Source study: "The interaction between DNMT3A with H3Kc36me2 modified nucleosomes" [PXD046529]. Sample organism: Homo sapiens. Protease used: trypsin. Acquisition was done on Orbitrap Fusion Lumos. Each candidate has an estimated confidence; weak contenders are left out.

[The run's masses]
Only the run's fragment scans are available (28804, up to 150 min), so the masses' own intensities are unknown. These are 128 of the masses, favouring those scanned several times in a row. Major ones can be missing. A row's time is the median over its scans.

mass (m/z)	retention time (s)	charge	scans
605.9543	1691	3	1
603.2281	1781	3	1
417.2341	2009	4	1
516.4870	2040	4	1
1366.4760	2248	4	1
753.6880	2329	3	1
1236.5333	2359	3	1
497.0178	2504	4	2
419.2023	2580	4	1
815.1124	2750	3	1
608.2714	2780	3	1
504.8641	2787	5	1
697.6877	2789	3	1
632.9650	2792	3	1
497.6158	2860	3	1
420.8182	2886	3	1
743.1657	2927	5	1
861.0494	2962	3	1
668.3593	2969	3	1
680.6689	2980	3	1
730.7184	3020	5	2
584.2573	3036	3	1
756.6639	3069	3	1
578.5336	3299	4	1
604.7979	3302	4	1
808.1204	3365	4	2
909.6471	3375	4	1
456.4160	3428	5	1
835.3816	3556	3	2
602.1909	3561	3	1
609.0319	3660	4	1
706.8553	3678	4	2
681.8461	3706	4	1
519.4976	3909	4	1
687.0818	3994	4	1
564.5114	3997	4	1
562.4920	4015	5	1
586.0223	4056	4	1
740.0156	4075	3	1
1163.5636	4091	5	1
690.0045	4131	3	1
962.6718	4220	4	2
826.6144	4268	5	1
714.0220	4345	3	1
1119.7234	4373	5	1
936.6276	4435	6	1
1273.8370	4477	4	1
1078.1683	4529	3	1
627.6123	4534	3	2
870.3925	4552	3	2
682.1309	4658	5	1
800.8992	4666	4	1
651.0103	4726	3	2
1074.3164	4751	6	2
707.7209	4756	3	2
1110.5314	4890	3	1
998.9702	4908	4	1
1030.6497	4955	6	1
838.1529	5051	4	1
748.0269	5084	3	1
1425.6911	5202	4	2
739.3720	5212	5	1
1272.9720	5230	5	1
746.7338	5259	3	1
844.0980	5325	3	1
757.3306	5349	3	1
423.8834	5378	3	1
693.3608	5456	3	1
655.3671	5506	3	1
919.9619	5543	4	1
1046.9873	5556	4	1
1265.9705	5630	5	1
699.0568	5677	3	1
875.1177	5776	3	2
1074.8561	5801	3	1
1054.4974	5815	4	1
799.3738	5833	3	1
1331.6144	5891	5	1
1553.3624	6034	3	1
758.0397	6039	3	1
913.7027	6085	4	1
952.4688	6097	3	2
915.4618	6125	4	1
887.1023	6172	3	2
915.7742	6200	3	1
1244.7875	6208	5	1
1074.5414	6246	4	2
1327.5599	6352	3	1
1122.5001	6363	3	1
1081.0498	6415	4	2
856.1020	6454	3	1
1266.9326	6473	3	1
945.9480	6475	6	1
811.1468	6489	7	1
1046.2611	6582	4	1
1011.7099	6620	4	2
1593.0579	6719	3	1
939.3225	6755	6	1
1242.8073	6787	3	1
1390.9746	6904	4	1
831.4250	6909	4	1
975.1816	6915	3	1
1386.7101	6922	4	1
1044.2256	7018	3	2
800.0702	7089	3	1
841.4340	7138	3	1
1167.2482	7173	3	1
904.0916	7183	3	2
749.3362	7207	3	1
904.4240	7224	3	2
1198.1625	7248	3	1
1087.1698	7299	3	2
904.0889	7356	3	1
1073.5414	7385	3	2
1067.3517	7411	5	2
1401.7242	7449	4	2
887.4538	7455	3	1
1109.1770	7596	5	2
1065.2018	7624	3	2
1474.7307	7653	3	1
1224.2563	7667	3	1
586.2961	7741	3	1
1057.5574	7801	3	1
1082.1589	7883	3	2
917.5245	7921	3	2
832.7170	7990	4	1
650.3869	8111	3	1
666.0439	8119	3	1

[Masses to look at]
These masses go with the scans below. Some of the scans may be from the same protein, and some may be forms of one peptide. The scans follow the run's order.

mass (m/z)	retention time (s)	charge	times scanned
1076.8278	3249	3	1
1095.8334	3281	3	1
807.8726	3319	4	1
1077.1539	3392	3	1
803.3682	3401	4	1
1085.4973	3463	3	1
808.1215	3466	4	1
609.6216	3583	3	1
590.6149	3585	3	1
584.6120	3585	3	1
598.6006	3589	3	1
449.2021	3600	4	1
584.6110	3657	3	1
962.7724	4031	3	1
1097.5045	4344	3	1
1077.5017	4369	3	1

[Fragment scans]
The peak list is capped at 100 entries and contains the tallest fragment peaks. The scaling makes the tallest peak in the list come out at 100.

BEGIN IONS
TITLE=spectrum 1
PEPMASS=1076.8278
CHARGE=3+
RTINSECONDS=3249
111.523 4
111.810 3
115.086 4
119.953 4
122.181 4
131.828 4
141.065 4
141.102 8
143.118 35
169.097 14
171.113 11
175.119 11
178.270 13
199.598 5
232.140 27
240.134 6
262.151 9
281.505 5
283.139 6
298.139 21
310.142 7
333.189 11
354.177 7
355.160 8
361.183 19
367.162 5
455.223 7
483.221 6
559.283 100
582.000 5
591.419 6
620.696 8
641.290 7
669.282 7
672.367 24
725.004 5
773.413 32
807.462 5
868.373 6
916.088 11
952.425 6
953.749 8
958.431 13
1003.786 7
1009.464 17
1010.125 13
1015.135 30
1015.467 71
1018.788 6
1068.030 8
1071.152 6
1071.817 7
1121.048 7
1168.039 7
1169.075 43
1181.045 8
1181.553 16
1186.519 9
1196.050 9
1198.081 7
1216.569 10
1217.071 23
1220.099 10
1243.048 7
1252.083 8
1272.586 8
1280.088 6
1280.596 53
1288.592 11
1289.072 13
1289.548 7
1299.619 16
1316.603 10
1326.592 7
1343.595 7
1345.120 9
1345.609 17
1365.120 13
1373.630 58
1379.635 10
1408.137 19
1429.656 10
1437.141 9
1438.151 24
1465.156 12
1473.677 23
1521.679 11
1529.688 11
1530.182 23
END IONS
Ion assignments: 175.119 (y1 +R) | 232.140 (y2 +G) | 361.183 (y3 +E) | 1009.464 (y18++) | 1181.045 (y21++ +ETL) | 1216.569 (y22++ +A) | 1252.083 (y23++ +A) | 1280.596 (y24++ +G) | 1345.120 (y25++ +E) | 1373.630 (y26++ +G) | 1438.151 (y27++ +E) | 1473.677 (y28++ +A) | 1015.135 (y29+++ +P) | 283.139 (b4) | 354.177 (b5 +A) | 483.221 (b6 +E) | 669.282 (b8 +GE) | 868.373 (b11 +GAA) | 952.425 (y17-NH3++) | 1365.120 (y26-NH3++) | 1465.156 (y28-NH3++) | 455.223 (a6) | 641.290 (a8) | 1071.152 (prec-NH3+++) | 240.134 (APA internal) | 298.139 (PAE internal) | 355.160 (PAEG internal) | 1015.467 (y29+++ isotope) | 1181.553 (y21++ isotope) | 1217.071 (y22++ isotope)
Sequences that fit:
1. GGAPAEGEGAAETLPEASRAVENGC[Carbamidomethyl]C[Carbamidomethyl]TPKEGR (90%)
Source protein: DNA (cytosine-5)-methyltransferase 3A (DNMT3A, Q9Y6K1)

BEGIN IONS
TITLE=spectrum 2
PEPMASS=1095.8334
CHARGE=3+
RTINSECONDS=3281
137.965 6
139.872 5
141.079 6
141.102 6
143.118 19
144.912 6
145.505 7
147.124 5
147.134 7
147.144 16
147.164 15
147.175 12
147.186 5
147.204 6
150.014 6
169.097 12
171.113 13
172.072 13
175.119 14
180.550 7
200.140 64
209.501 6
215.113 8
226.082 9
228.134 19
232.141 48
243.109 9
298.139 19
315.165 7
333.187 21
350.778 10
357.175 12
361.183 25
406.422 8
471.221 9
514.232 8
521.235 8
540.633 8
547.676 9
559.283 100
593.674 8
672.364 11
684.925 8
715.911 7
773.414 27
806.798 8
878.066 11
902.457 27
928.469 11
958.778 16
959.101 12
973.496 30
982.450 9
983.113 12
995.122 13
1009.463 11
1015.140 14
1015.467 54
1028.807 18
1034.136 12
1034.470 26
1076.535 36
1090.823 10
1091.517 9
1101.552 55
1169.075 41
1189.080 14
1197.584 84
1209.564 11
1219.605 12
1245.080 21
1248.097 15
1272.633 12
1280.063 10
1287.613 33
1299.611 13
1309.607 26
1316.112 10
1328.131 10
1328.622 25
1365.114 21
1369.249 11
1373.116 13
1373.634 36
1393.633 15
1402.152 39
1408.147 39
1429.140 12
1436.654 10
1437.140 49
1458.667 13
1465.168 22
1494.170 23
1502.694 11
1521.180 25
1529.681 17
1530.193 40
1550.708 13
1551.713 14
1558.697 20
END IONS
Ion assignments: 175.119 (y1 +R) | 232.141 (y2 +G) | 361.183 (y3 +E) | 1009.463 (y18++) | 1209.564 (y21++ +E[Carbamidomethyl]TL) | 1245.080 (y22++ +A) | 1373.634 (y25++ +EGA) | 1402.152 (y26++ +G) | 1550.708 (y29++ +PAE) | 1034.136 (y29+++) | 215.113 (y2-NH3) | 1365.114 (y25-NH3++) | 1393.633 (y26-NH3++) | 1034.470 (y29+++ isotope)
Sequences that fit:
1. GGAPAEGEGAAE[Carbamidomethyl]TLPEASRAVENGC[Carbamidomethyl]C[Carbamidomethyl]TPKEGR (30%)
Source protein: DNA (cytosine-5)-methyltransferase 3A (DNMT3A, Q9Y6K1), if the peptide is right

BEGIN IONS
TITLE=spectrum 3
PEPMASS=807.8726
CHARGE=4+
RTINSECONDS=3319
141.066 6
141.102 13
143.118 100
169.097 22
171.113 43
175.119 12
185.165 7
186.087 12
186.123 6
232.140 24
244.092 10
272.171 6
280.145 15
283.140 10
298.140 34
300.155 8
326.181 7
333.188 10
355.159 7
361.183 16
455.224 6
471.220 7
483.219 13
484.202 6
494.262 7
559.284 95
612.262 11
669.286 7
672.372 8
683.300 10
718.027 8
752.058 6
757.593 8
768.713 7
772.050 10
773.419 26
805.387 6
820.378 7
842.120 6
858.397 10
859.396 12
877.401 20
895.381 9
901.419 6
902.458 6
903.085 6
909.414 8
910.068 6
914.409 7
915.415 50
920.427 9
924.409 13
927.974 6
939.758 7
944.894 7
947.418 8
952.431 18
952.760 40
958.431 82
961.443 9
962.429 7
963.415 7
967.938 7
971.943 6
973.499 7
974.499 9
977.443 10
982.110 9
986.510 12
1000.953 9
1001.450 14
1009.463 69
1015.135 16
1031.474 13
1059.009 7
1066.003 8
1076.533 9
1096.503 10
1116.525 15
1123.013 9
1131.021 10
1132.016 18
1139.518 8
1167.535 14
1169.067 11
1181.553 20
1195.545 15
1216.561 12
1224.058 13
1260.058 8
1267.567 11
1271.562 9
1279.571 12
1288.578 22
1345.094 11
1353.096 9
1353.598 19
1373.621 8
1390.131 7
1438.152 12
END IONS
The same neutral mass as scan 1, at another charge. Shared peaks include that scan's y1, y2, y3, y18++, y22++, y26++, y27++ and y29+++.
Ion assignments: 175.119 (y1 +R) | 232.140 (y2 +G) | 361.183 (y3 +E) | 1009.463 (y18++) | 1066.003 (y19++ +L) | 1116.525 (y20++ +T) | 1216.561 (y22++ +AE) | 1373.621 (y26++) | 1438.152 (y27++ +E) | 1015.135 (y29+++ +PA) | 186.087 (b3 +GGA) | 283.140 (b4 +P) | 483.219 (b6 +AE) | 669.286 (b8 +GE) | 1271.562 (b26++) | 952.431 (y17-NH3++) | 1000.953 (y18-NH3++) | 455.224 (a6) | 1001.450 (y18-NH3++ isotope)
Sequences that fit:
1. GGAPAEGEGAAETLPEASRAVENGC[Carbamidomethyl]C[Carbamidomethyl]TPKEGR (90%)
Source protein: DNA (cytosine-5)-methyltransferase 3A (DNMT3A, Q9Y6K1)

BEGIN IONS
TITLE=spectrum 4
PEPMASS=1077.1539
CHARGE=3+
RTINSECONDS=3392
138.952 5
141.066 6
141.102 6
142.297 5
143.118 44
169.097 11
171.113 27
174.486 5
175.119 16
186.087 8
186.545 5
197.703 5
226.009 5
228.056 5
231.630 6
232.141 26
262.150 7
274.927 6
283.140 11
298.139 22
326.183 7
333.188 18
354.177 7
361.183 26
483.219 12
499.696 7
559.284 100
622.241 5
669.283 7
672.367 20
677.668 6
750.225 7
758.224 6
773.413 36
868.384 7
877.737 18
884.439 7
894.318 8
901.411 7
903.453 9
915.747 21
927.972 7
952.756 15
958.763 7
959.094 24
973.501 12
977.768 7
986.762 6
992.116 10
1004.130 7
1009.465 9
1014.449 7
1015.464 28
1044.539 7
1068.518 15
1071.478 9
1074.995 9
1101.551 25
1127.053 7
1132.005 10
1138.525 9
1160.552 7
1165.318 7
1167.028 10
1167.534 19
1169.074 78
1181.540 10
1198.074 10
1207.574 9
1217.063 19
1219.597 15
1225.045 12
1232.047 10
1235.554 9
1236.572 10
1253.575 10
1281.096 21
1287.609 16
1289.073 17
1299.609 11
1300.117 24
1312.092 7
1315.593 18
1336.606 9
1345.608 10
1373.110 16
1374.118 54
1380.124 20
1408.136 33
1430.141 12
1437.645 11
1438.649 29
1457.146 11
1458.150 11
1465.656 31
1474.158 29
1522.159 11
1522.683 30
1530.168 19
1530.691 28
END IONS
Against scan 1, this peptide measures about 0.98 Da heavier. The peaks in common include that scan's b4, b5, b6, b8, b11, y1, y2 and y3. Moved by the same mass, divided by the ion's charge: scan 1's y21++ to 1181.540, y22++ to 1217.063, y24++ to 1281.096, y25++ to 1345.608, y26++ to 1374.118.
Ion assignments: 175.119 (y1 +R) | 232.141 (y2 +G) | 361.183 (y3 +E) | 1181.540 (y21++) | 1217.063 (y22++ +A) | 1281.096 (y24++ +GA) | 1345.608 (y25++ +E) | 1374.118 (y26++ +G) | 1438.649 (y27++ +E) | 1474.158 (y28++ +A) | 1522.683 (y29++ +P) | 1015.464 (y29+++) | 186.087 (b3 +GGA) | 283.140 (b4 +P) | 354.177 (b5 +A) | 483.219 (b6 +E) | 669.283 (b8 +GE) | 868.384 (b11 +GAA) | 1437.645 (b16) | 1336.606 (y25-H2O++) | 1465.656 (y28-NH3++) | 1074.995 (b23-NH3++) | 326.183 (a5) | 1071.478 (prec-NH3+++) | 298.139 (PAE internal)
Sequences that fit:
1. GGAPAEGEGAAETLPEASRAVEN[Deamidated]GC[Carbamidomethyl]C[Carbamidomethyl]TPKEGR (65%)
Source protein: DNA (cytosine-5)-methyltransferase 3A (DNMT3A, Q9Y6K1), if the peptide is right

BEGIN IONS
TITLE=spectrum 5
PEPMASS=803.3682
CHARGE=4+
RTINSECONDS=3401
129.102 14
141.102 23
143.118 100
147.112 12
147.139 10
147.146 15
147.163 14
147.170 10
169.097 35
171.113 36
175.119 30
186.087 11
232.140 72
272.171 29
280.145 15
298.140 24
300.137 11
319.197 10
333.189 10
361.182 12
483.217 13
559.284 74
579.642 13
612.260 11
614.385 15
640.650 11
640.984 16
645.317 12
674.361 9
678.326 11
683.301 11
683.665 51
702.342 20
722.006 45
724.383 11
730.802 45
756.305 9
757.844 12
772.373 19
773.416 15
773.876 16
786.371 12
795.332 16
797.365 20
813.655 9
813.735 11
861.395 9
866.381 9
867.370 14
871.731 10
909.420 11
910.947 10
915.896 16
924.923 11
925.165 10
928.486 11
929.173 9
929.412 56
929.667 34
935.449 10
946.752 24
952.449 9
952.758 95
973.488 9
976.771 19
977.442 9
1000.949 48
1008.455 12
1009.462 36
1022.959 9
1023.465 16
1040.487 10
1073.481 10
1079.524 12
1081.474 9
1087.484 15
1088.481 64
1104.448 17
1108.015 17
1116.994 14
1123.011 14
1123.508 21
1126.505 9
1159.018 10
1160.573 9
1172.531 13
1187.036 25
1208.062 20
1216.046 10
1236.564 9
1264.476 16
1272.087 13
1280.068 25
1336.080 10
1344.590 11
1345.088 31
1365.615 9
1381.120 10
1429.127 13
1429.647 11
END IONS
Ion assignments: 175.119 (y1 +R) | 232.140 (y2 +G) | 361.182 (y3 +E) | 1009.462 (y18++) | 1429.127 (y27++) | 976.771 (y28+++ +A) | 186.087 (b3 +GGA) | 483.217 (b6 +PAE) | 952.449 (b21++) | 730.802 (y13-NH3++) | 1000.949 (y18-NH3++) | 1108.015 (y20-NH3++) | 1172.531 (y21-NH3++) | 1208.062 (y22-NH3++) | 1272.087 (y24-NH3++) | 1008.455 (b22-NH3++)
Sequences that fit:
1. GGAPAEGE[Dehydrated]GAAETLPEASRAVENGC[Carbamidomethyl]C[Carbamidomethyl]TPKEGR (15%)
2. GGAPAEGEGAAE[Dehydrated]TLPEASRAVENGC[Carbamidomethyl]C[Carbamidomethyl]TPKEGR (15%)
3. GGAPAEGEGAAET[Dehydrated]LPEASRAVENGC[Carbamidomethyl]C[Carbamidomethyl]TPKEGR (10%)
The doubt is over which residue is modified.
Source protein: DNA (cytosine-5)-methyltransferase 3A (DNMT3A, Q9Y6K1), if the peptide is right

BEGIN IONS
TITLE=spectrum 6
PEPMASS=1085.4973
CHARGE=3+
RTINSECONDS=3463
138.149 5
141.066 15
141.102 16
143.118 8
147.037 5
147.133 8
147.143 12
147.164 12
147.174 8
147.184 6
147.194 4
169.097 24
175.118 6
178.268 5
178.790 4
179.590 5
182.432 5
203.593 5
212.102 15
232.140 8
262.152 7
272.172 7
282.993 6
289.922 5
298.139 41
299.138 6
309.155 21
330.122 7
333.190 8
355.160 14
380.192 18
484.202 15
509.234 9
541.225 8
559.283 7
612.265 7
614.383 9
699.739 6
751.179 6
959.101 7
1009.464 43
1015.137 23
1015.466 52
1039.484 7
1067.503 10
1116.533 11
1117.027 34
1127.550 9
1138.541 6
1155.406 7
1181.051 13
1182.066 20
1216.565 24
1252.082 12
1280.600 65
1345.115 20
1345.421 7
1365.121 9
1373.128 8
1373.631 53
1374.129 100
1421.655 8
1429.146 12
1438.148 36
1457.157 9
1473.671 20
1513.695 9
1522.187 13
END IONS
Ion assignments: 175.118 (y1 +R) | 232.140 (y2 +G) | 1009.464 (y18++) | 1116.533 (y20++ +TL) | 1181.051 (y21++ +E) | 1216.565 (y22++ +A) | 1252.082 (y23++ +A) | 1280.600 (y24++ +G) | 1345.115 (y25++ +E) | 1373.631 (y26++ +G) | 1438.148 (y27++ +E) | 1473.671 (y28++ +A) | 1522.187 (y29++ +P) | 1015.137 (y29+++) | 141.066 (b2 +[Delta:H(2)C(2)]-GG) | 212.102 (b3 +A) | 309.155 (b4 +P) | 380.192 (b5 +A) | 509.234 (b6 +E) | 1365.121 (y26-NH3++) | 1429.146 (y27-H2O++) | 141.102 (AP-CO internal) | 169.097 (AP internal) | 298.139 (PAE internal) | 355.160 (PAEG internal) | 484.202 (PAEGE internal) | 541.225 (PAEGEG internal) | 1015.466 (y29+++ isotope) | 1374.129 (y26++ isotope)
Sequences that fit:
1. [Delta:H(2)C(2)]-GGAPAEGEGAAETLPEASRAVENGC[Carbamidomethyl]C[Carbamidomethyl]TPKEGR (40%)
Source protein: DNA (cytosine-5)-methyltransferase 3A (DNMT3A, Q9Y6K1), if the peptide is right

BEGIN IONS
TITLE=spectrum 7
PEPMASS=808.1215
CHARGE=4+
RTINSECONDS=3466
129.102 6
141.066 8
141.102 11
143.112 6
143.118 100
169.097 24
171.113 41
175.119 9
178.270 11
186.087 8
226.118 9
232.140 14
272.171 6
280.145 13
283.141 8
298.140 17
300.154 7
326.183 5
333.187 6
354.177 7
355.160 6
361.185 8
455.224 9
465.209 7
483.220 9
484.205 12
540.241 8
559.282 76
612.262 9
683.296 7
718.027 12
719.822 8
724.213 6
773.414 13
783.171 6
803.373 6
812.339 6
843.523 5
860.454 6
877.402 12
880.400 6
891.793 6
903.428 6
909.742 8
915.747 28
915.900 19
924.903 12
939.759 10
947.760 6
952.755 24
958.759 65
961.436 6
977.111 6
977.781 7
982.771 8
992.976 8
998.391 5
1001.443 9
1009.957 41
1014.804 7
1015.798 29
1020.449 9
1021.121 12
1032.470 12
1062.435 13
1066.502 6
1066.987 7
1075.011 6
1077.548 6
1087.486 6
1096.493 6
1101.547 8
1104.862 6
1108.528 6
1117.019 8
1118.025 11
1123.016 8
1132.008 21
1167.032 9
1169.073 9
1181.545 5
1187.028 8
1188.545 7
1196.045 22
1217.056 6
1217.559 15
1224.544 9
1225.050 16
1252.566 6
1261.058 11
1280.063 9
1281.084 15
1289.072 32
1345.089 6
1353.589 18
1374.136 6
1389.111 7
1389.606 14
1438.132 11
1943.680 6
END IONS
Compared with scan 1, this peptide measures about 1.00 Da heavier. Shared peaks include that scan's b4, b5, b6, y1, y2 and y3. Shifted by that mass, divided by the ion's charge: that scan's y18++ to 1009.957, y21++ to 1181.545, y22++ to 1217.056, y23++ to 1252.566, y24++ to 1281.084.
Ion assignments: 175.119 (y1 +R) | 232.140 (y2 +G) | 361.185 (y3 +E) | 961.436 (y17++) | 1009.957 (y18++ +P) | 1066.502 (y19++ +L) | 1117.019 (y20++ +T) | 1181.545 (y21++ +E) | 1217.056 (y22++ +A) | 1252.566 (y23++ +A) | 1281.084 (y24++ +G) | 1374.136 (y26++ +GE) | 186.087 (b3 +GGA) | 283.141 (b4 +P) | 354.177 (b5 +A) | 483.220 (b6 +E) | 540.241 (b7 +G) | 1389.606 (y12-H2O) | 1001.443 (y18-NH3++) | 465.209 (b6-H2O) | 903.428 (b20-NH3++) | 326.183 (a5) | 455.224 (a6) | 1217.559 (y22++ isotope)
Sequences that fit:
1. GGAPAEGEGAAETLPEASRAVEN[Deamidated]GC[Carbamidomethyl]C[Carbamidomethyl]TPKEGR (70%)
Source protein: DNA (cytosine-5)-methyltransferase 3A (DNMT3A, Q9Y6K1), if the peptide is right

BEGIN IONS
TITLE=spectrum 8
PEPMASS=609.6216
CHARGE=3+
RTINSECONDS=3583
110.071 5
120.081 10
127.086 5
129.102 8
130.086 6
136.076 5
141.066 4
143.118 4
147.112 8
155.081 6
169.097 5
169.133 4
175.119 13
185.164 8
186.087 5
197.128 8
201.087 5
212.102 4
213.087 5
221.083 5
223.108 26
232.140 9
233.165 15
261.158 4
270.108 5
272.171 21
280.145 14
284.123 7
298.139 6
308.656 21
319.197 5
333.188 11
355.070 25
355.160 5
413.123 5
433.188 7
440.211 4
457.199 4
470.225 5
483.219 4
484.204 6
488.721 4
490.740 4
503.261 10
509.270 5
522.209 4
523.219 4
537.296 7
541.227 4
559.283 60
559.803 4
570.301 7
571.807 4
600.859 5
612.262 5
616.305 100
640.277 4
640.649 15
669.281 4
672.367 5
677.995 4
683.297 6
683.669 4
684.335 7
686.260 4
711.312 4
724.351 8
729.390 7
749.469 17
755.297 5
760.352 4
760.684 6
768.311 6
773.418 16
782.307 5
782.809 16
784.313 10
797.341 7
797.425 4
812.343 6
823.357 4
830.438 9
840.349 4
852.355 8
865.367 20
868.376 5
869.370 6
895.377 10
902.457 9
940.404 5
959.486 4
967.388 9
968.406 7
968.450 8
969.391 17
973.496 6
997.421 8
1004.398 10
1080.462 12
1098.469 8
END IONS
Against scan 3, the neutral mass is about 1401.62 Da lighter. Shared peaks include that scan's b3, b6, b8 and y1. Shifted by that mass, divided by the ion's charge: scan 3's y18++ to 308.656 (y5++ here).
Ion assignments: 175.119 (y1 +R) | 333.188 (y3 +AS) | 616.305 (y5 +PE[Carbamidomethyl]) | 308.656 (y5++) | 729.390 (y6 +L) | 830.438 (y7 +T) | 959.486 (y8 +E) | 186.087 (b3 +GGA) | 483.219 (b6 +PAE) | 669.281 (b8 +GE) | 797.341 (b10 +GA) | 868.376 (b11 +A) | 997.421 (b12 +E) | 1098.469 (b13 +T) | 1080.462 (b13-H2O) | 298.139 (PAE internal) | 355.160 (PE[Carbamidomethyl]A internal) | 484.204 (PAEGE internal) | 541.227 (PAEGEG internal)
Sequences that fit:
1. GGAPAEGEGAAETLPE[Carbamidomethyl]ASR (65%)
Source protein: DNA (cytosine-5)-methyltransferase 3A (DNMT3A, Q9Y6K1), if the peptide is right

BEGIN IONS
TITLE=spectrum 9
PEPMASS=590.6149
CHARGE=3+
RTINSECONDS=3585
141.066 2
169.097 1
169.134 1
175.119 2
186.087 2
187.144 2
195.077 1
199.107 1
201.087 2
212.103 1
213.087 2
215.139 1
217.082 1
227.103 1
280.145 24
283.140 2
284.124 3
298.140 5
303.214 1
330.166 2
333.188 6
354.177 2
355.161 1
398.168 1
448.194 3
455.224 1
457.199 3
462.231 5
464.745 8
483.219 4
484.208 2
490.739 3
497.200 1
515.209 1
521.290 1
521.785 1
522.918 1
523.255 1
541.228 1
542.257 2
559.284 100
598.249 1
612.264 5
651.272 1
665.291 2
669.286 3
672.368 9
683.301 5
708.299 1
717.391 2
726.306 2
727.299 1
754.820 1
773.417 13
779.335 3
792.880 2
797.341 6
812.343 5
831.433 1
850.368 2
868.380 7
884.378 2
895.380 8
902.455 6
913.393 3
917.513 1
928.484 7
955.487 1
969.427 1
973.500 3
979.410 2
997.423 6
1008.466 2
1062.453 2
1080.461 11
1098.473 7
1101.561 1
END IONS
Compared with scan 3, this peptide measures about 1458.64 Da lighter. The peaks in common include scan 3's b3, b4, b6, b8 and y1. Moved by the same mass, divided by the ion's charge: that scan's y18++ to 280.145 (y5++ here).
Ion assignments: 175.119 (y1 +R) | 333.188 (y3 +AS) | 462.231 (y4 +E) | 559.284 (y5 +P) | 280.145 (y5++) | 672.368 (y6 +L) | 773.417 (y7 +T) | 902.455 (y8 +E) | 973.500 (y9 +A) | 1101.561 (y11 +GA) | 792.880 (y16++) | 186.087 (b3 +GGA) | 283.140 (b4 +P) | 354.177 (b5 +A) | 483.219 (b6 +E) | 669.286 (b8 +GE) | 726.306 (b9 +G) | 797.341 (b10 +A) | 868.380 (b11 +A) | 997.423 (b12 +E) | 1098.473 (b13 +T) | 542.257 (y5-NH3) | 955.487 (y9-H2O) | 651.272 (b8-H2O) | 708.299 (b9-H2O) | 779.335 (b10-H2O) | 850.368 (b11-H2O) | 979.410 (b12-H2O) | 1080.461 (b13-H2O) | 455.224 (a6) | 969.427 (a12) | 169.097 (AP internal) | 187.144 (TL-CO internal) | 199.107 (PE-CO internal) | 201.087 (AE internal) | 215.139 (TL internal) | 227.103 (PE internal) | 298.140 (PAE internal) | 355.161 (PAEG internal) | 484.208 (PAEGE internal) | 541.228 (PAEGEG internal)
Sequences that fit:
1. GGAPAEGEGAAETLPEASR (99%)
Source protein: DNA (cytosine-5)-methyltransferase 3A (DNMT3A, Q9Y6K1)

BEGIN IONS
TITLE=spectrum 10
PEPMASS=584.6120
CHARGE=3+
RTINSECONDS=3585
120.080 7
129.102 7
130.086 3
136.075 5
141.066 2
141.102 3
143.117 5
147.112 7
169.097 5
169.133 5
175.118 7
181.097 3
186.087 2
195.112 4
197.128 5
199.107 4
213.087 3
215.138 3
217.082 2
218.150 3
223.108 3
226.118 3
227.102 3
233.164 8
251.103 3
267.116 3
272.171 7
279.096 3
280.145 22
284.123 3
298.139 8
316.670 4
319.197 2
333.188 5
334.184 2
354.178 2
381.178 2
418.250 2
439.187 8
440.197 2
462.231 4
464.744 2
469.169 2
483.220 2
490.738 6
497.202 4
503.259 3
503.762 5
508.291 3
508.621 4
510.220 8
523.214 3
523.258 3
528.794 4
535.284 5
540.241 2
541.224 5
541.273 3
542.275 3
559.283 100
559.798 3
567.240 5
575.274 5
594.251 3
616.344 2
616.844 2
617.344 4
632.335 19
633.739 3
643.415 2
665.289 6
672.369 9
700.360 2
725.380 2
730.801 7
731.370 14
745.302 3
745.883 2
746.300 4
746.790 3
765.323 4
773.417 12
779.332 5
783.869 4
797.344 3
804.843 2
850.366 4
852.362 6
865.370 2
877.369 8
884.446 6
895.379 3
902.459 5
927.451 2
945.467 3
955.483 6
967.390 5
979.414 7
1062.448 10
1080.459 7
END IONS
Against scan 9, this peptide measures about 18.01 Da lighter. Shared peaks include that scan's b10, y1, y3, y4, y5, y5++, y6 and y7. Shifted by that mass, divided by the ion's charge: that scan's b12 to 979.414, b13 to 1080.459, y8 to 884.446, y9 to 955.483, y16++ to 783.869.
Ion assignments: 175.118 (y1 +R) | 333.188 (y3 +AS) | 462.231 (y4 +E) | 559.283 (y5 +P) | 280.145 (y5++) | 672.369 (y6 +L) | 773.417 (y7 +T) | 884.446 (y8 +E[Dehydrated]) | 955.483 (y9 +A) | 542.275 (y11++ +GA) | 783.869 (y16++) | 186.087 (b3 +GGA) | 354.178 (b5 +PA) | 483.220 (b6 +E) | 540.241 (b7 +G) | 797.344 (b10 +EGA) | 979.414 (b12 +AE[Dehydrated]) | 1080.459 (b13 +T) | 223.108 (y4-NH3++) | 541.273 (y5-H2O) | 779.332 (b10-H2O) | 850.366 (b11-H2O) | 1062.448 (b13-H2O) | 141.102 (AP-CO internal) | 169.097 (AP internal) | 197.128 (TL-H2O internal) | 199.107 (PE-CO internal) | 213.087 (E[Dehydrated]T internal) | 215.138 (TL internal) | 226.118 (GAP internal) | 227.102 (PE internal) | 284.123 (AE[Dehydrated]T internal) | 298.139 (PAE internal) | 541.224 (PAEGEG internal)
Sequences that fit:
1. GGAPAEGEGAAE[Dehydrated]TLPEASR (60%)
2. GGAPAEGE[Dehydrated]GAAETLPEASR (5%)
The doubt is over which residue is modified.
Source protein: DNA (cytosine-5)-methyltransferase 3A (DNMT3A, Q9Y6K1), if the peptide is right

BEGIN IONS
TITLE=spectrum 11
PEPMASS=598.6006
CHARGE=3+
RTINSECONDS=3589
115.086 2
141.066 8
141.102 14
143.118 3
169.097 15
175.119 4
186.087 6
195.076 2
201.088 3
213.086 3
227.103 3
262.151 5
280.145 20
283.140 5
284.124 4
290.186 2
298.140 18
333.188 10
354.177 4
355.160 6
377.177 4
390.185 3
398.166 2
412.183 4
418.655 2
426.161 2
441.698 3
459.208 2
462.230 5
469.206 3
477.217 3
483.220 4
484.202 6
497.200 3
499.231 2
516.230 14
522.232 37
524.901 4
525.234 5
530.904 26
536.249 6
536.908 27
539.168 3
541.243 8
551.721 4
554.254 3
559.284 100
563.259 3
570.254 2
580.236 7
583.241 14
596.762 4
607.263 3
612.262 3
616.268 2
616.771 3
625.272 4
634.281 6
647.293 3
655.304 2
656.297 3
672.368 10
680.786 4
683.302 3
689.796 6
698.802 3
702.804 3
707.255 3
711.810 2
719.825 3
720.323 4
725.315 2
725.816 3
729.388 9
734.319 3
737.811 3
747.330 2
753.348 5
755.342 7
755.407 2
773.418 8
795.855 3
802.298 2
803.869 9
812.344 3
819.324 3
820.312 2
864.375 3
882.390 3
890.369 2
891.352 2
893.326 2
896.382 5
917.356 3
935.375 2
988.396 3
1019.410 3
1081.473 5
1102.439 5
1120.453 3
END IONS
Against scan 9, this peptide measures about 23.96 Da heavier. Shared peaks include scan 9's b6, y1, y3, y4, y5, y5++, y6 and y7.
Ion assignments: 175.119 (y1 +R) | 262.151 (y2 +S) | 333.188 (y3 +A) | 462.230 (y4 +E) | 559.284 (y5 +P) | 280.145 (y5++) | 672.368 (y6 +L) | 773.418 (y7 +T) | 499.231 (y9++ +AE[Cation:Al]) | 563.259 (y11++ +GA) | 656.297 (y13++ +GE) | 536.908 (y16+++ +PAE) | 186.087 (b3 +GGA) | 283.140 (b4 +P) | 354.177 (b5 +A) | 483.220 (b6 +E) | 755.407 (y7-H2O) | 554.254 (y11-H2O++) | 711.810 (y14-H2O++) | 747.330 (y15-H2O++) | 795.855 (y16-H2O++) | 522.232 (b7-H2O) | 298.140 (PAE internal) | 355.160 (PAEG internal) | 484.202 (PAEGE internal)
Sequences that fit:
1. GGAPAEGEGAAETLPEASR with an aluminium ion in place of three protons (+23.958 Da); the site is not settled (90%)
Source protein: DNA (cytosine-5)-methyltransferase 3A (DNMT3A, Q9Y6K1)

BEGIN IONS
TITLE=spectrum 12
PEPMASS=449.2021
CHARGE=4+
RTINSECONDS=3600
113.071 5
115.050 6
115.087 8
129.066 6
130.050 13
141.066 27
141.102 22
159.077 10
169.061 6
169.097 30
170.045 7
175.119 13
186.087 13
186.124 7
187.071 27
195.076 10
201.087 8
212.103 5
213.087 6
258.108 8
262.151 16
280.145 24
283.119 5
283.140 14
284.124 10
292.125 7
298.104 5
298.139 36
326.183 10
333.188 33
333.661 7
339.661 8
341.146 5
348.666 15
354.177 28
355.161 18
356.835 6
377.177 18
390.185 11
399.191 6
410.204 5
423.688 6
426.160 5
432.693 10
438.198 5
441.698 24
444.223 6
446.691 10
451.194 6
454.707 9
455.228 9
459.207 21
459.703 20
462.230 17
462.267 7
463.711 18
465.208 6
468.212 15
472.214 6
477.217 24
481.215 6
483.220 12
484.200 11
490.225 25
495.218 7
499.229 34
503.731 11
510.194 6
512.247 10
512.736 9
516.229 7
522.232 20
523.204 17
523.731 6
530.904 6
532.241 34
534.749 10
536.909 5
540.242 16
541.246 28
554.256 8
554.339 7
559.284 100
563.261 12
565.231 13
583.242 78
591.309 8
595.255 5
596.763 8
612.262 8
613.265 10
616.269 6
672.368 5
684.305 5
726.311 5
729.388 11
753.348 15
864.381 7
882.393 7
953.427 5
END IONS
Same neutral mass as scan 11, at another charge and at about the same time. A modification may sit on another residue here, which would move the fragments between the two sites. The peaks in common include that scan's b4, b5, b6, y1, y2, y3, y9++ and y11++.
Ion assignments: 175.119 (y1 +R) | 262.151 (y2 +S) | 333.188 (y3 +A) | 583.242 (y5 +PE[Cation:Al]) | 292.125 (y5++) | 348.666 (y6++ +L) | 399.191 (y7++ +T) | 463.711 (y8++ +E) | 499.229 (y9++ +A) | 534.749 (y10++ +A) | 563.261 (y11++ +G) | 115.050 (b2 +GG) | 186.087 (b3 +A) | 283.140 (b4 +P) | 354.177 (b5 +A) | 483.220 (b6 +E) | 540.242 (b7 +G) | 726.311 (b9 +EG) | 565.231 (y5-H2O) | 283.119 (y5-H2O++) | 339.661 (y6-H2O++) | 390.185 (y7-H2O++) | 454.707 (y8-H2O++) | 490.225 (y9-H2O++) | 554.256 (y11-H2O++) | 465.208 (b6-H2O) | 522.232 (b7-H2O) | 326.183 (a5) | 455.228 (a6) | 512.247 (a7) | 258.108 (AEG internal) | 298.139 (PAE internal) | 355.161 (PAEG internal) | 484.200 (PAEGE internal)
Sequences that fit:
1. GGAPAEGEGAAETLPEASR, carrying an aluminium ion in place of three protons (+23.958 Da) at an undetermined site (90%)
Source protein: DNA (cytosine-5)-methyltransferase 3A (DNMT3A, Q9Y6K1)

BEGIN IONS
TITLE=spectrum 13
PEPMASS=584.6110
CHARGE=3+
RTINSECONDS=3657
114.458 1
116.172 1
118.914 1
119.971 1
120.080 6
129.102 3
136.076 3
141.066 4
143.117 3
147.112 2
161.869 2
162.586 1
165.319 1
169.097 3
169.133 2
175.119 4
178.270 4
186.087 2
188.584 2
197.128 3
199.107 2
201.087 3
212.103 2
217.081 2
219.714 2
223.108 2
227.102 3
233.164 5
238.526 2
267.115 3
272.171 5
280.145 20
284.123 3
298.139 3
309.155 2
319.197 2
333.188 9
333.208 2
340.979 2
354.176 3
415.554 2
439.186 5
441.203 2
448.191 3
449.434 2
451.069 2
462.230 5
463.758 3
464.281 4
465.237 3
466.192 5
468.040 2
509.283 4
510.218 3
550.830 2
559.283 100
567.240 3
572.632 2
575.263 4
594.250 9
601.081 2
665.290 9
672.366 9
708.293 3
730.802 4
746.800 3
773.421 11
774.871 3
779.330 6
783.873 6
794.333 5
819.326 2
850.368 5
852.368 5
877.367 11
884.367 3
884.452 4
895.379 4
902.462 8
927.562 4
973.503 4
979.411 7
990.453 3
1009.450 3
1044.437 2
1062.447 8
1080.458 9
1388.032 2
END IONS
Compared with scan 9, the neutral mass is about 18.01 Da lighter. Shared peaks include that scan's y3, y4, y5, y5++, y6, y7, y8 and y9. Shifted by that mass: that scan's b9 to 708.293, b10 to 779.330, b11 to 850.368, b12 to 979.411, b13 to 1080.458.
Ion assignments: 175.119 (y1 +R) | 333.188 (y3 +AS) | 462.230 (y4 +E) | 559.283 (y5 +P) | 280.145 (y5++) | 672.366 (y6 +L) | 773.421 (y7 +T) | 902.462 (y8 +E) | 973.503 (y9 +A) | 783.873 (y16++) | 186.087 (b3 +GGA) | 354.176 (b5 +PA) | 708.293 (b9) | 779.330 (b10 +A) | 850.368 (b11 +A) | 979.411 (b12 +E) | 1080.458 (b13 +T) | 223.108 (y4-NH3++) | 884.452 (y8-H2O) | 774.871 (y16-H2O++) | 1062.447 (b13-H2O) | 169.097 (AP internal) | 199.107 (PE-CO internal) | 201.087 (AE internal) | 227.102 (PE internal) | 298.139 (PAE internal) | 466.192 (PAEGE[Dehydrated] internal)
Sequences that fit:
1. GGAPAEGE[Dehydrated]GAAETLPEASR (60%)
2. GGAPAE[Dehydrated]GEGAAETLPEASR (25%)
The doubt is over which residue is modified.
Source protein: DNA (cytosine-5)-methyltransferase 3A (DNMT3A, Q9Y6K1)

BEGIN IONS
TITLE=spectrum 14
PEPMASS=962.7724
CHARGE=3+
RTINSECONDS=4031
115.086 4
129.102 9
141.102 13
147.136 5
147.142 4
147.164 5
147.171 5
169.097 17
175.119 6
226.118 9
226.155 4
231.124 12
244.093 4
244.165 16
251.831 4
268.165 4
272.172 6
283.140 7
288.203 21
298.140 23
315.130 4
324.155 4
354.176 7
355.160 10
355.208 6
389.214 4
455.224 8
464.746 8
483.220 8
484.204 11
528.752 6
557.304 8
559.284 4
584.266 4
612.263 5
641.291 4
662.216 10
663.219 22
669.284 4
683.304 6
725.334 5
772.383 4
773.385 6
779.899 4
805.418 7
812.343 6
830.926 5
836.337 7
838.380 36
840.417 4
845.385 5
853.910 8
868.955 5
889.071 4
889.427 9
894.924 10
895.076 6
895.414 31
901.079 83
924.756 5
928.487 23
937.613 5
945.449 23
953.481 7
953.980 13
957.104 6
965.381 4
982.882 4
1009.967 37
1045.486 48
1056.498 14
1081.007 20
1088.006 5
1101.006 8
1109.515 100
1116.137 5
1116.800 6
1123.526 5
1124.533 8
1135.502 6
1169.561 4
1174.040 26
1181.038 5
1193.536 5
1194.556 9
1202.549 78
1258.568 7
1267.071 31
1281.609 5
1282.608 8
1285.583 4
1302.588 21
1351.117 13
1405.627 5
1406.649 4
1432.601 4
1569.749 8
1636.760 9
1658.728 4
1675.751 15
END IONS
Relative to scan 3, this peptide measures about 342.17 Da lighter. Shared peaks include scan 3's b4, b6 and b8. Shifted by that mass, divided by the ion's charge: that scan's y18++ to 838.380 (y15++ here), y19++ to 894.924 (y16++ here), y20++ to 945.449 (y17++ here), y22++ to 1045.486 (y19++ here), y26++ to 1202.549 (y23++ here).
Ion assignments: 244.165 (y2 +PK) | 836.337 (y7) | 965.381 (y8 +E) | 725.334 (y13++) | 1675.751 (y15 +PE) | 838.380 (y15++) | 894.924 (y16++ +L) | 945.449 (y17++ +T) | 1009.967 (y18++ +E) | 1045.486 (y19++ +A) | 1081.007 (y20++ +A) | 1109.515 (y21++ +G) | 1174.040 (y22++ +E) | 1202.549 (y23++ +G) | 1267.071 (y24++ +E) | 1302.588 (y25++ +A) | 1351.117 (y26++ +P) | 901.079 (y26+++) | 924.756 (y27+++ +A) | 283.140 (b4) | 354.176 (b5 +A) | 483.220 (b6 +E) | 669.284 (b8 +GE) | 129.102 (y1-H2O) | 226.155 (y2-H2O) | 1658.728 (y15-NH3) | 1101.006 (y21-NH3++) | 1193.536 (b14-H2O) | 455.224 (a6) | 641.291 (a8) | 957.104 (prec-NH3+++) | 141.102 (AP-CO internal) | 169.097 (AP internal) | 226.118 (GAP internal) | 244.093 (EN internal) | 298.140 (PAE internal) | 315.130 (GEGA internal) | 355.160 (PAEG internal) | 484.204 (PAEGE internal)
Sequences that fit:
1. GGAPAEGEGAAETLPEASRAVENGC[Carbamidomethyl]C[Carbamidomethyl]TPK (99%)
Source protein: DNA (cytosine-5)-methyltransferase 3A (DNMT3A, Q9Y6K1)

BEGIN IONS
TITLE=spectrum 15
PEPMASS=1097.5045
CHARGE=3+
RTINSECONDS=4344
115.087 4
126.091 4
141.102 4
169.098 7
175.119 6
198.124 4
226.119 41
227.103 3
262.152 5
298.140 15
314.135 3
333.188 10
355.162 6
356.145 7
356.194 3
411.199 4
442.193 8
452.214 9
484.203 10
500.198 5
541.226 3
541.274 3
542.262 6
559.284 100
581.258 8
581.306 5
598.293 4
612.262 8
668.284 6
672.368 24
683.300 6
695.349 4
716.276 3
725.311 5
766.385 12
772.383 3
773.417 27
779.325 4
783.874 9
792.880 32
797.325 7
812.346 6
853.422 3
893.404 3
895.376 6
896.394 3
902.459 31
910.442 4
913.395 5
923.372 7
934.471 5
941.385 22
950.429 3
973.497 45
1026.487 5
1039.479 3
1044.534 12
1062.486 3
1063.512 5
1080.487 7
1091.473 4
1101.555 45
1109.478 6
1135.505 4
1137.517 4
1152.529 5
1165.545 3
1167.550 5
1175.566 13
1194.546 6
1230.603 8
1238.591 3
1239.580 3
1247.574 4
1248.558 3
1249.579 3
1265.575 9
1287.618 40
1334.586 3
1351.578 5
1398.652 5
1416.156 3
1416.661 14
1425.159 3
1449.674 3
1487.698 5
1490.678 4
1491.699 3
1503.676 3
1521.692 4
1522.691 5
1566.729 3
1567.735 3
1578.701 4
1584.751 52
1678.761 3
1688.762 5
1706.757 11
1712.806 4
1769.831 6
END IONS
Against scan 9, the neutral mass is about 1520.67 Da heavier. Shared peaks include that scan's y3, y5, y6, y7, y8, y9, y11 and y16++. Shifted by that mass: scan 9's b3 to 1706.757 (b18 here).
Ion assignments: 175.119 (y1 +R) | 262.152 (y2 +S) | 333.188 (y3 +A) | 559.284 (y5 +PE) | 672.368 (y6 +L) | 773.417 (y7 +T) | 902.459 (y8 +E) | 973.497 (y9 +A) | 1044.534 (y10 +A) | 1101.555 (y11 +G) | 1230.603 (y12 +E) | 1287.618 (y13 +G) | 1416.661 (y14 +E) | 1487.698 (y15 +A) | 1584.751 (y16 +P) | 792.880 (y16++) | 1712.806 (y18 +GA) | 1769.831 (y19 +G) | 1175.566 (y25++) | 1425.159 (y30++) | 314.135 (b3 +SEP) | 442.193 (b4 +Q) | 668.284 (b6 +PE) | 797.325 (b7 +E) | 941.385 (b9 +GS) | 1109.478 (b11 +PA) | 1351.578 (b14 +GGQ) | 1521.692 (b15 +K[Acetyl]) | 1578.701 (b16 +G) | 1706.757 (b18 +GA) | 541.274 (y5-H2O) | 542.262 (y5-NH3) | 1398.652 (y14-H2O) | 1566.729 (y16-H2O) | 1567.735 (y16-NH3) | 783.874 (y16-H2O++) | 1238.591 (y27-H2O++) | 1416.156 (y30-H2O++) | 779.325 (b7-H2O) | 923.372 (b9-H2O) | 1091.473 (b11-H2O) | 1503.676 (b15-H2O) | 1688.762 (b18-H2O) | 893.404 (b19-H2O++) | 913.395 (a9) | 1678.761 (a18) | 141.102 (PA-CO internal) | 169.098 (PA internal) | 198.124 (PQ-CO internal) | 226.119 (PQ internal) | 227.103 (EP internal) | 298.140 (PAE internal) | 355.162 (EPQ internal) | 356.145 (PEE internal) | 356.194 (GQK[Acetyl] internal) | 411.199 (PAGGQ internal) | 452.214 (EPQP internal) | 484.203 (QPEE internal) | 500.198 (PEEGS internal) | 541.226 (PAEGEG internal) | 581.258 (PQPEE internal) | 581.306 (PAGGQK[Acetyl] internal) | 126.091 (imm K(ac)-NH3) | 1522.691 (b15 isotope)
Sequences that fit:
1. SEPQPEEGSPAGGQK[Acetyl]GGAPAEGEGAAETLPEASR (90%)
Source protein: DNA (cytosine-5)-methyltransferase 3A (DNMT3A, Q9Y6K1)

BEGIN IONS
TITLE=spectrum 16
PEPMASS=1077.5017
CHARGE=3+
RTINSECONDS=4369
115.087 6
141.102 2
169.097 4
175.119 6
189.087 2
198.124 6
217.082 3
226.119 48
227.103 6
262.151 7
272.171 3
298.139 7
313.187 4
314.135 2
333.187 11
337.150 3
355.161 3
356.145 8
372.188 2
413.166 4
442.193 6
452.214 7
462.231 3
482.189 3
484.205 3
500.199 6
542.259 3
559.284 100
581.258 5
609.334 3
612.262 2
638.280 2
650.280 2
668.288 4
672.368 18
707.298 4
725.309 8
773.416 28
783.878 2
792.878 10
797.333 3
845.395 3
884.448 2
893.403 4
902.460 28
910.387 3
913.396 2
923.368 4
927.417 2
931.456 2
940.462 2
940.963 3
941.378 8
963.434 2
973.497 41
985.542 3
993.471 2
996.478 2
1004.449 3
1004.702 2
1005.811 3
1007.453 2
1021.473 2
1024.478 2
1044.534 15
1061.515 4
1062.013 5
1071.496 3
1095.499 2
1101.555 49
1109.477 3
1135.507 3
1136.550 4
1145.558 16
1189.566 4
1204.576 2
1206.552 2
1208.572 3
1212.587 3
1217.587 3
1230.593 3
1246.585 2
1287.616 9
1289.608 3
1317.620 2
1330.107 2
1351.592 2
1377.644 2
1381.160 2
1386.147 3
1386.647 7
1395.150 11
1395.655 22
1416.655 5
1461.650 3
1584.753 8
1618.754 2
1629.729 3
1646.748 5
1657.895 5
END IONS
Ion assignments: nothing assigned
Sequences that fit: unassigned

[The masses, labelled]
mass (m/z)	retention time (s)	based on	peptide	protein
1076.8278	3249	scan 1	GGAPAEGEGAAETLPEASRAVENGC[Carbamidomethyl]C[Carbamidomethyl]TPKEGR	DNMT3A
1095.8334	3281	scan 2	GGAPAEGEGAAE[Carbamidomethyl]TLPEASRAVENGC[Carbamidomethyl]C[Carbamidomethyl]TPKEGR (only a guess)	DNMT3A, if the peptide is right
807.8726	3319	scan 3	GGAPAEGEGAAETLPEASRAVENGC[Carbamidomethyl]C[Carbamidomethyl]TPKEGR	DNMT3A
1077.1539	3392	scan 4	GGAPAEGEGAAETLPEASRAVEN[Deamidated]GC[Carbamidomethyl]C[Carbamidomethyl]TPKEGR (uncertain)	DNMT3A, if the peptide is right
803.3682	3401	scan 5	GGAPAEGE[Dehydrated]GAAETLPEASRAVENGC[Carbamidomethyl]C[Carbamidomethyl]TPKEGR (only a guess)	DNMT3A, if the peptide is right
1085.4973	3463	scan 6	[Delta:H(2)C(2)]-GGAPAEGEGAAETLPEASRAVENGC[Carbamidomethyl]C[Carbamidomethyl]TPKEGR (only a guess)	DNMT3A, if the peptide is right
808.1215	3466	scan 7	GGAPAEGEGAAETLPEASRAVEN[Deamidated]GC[Carbamidomethyl]C[Carbamidomethyl]TPKEGR (uncertain)	DNMT3A, if the peptide is right
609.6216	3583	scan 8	GGAPAEGEGAAETLPE[Carbamidomethyl]ASR (uncertain)	DNMT3A, if the peptide is right
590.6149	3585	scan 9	GGAPAEGEGAAETLPEASR	DNMT3A
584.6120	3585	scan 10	GGAPAEGEGAAE[Dehydrated]TLPEASR (uncertain)	DNMT3A, if the peptide is right
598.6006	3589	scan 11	GGAPAEGEGAAETLPEASR plus an aluminium ion in place of three protons (+23.958 Da), site not determined	DNMT3A
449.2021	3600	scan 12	GGAPAEGEGAAETLPEASR, carrying an aluminium ion in place of three protons (+23.958 Da) at an undetermined site	DNMT3A
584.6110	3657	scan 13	GGAPAEGE[Dehydrated]GAAETLPEASR (site uncertain)	DNMT3A
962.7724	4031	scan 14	GGAPAEGEGAAETLPEASRAVENGC[Carbamidomethyl]C[Carbamidomethyl]TPK	DNMT3A
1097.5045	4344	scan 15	SEPQPEEGSPAGGQK[Acetyl]GGAPAEGEGAAETLPEASR	DNMT3A
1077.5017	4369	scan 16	no label	-

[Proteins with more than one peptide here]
- Scans 1, 3, 9, 11, 12, 13, 14 and 15: 4 peptides of DNA (cytosine-5)-methyltransferase 3A (DNMT3A, Q9Y6K1). These scans cover residues 97-143 of its 912 residues. Scans 2, 4, 5, 6, 7, 8 and 10 may belong here too.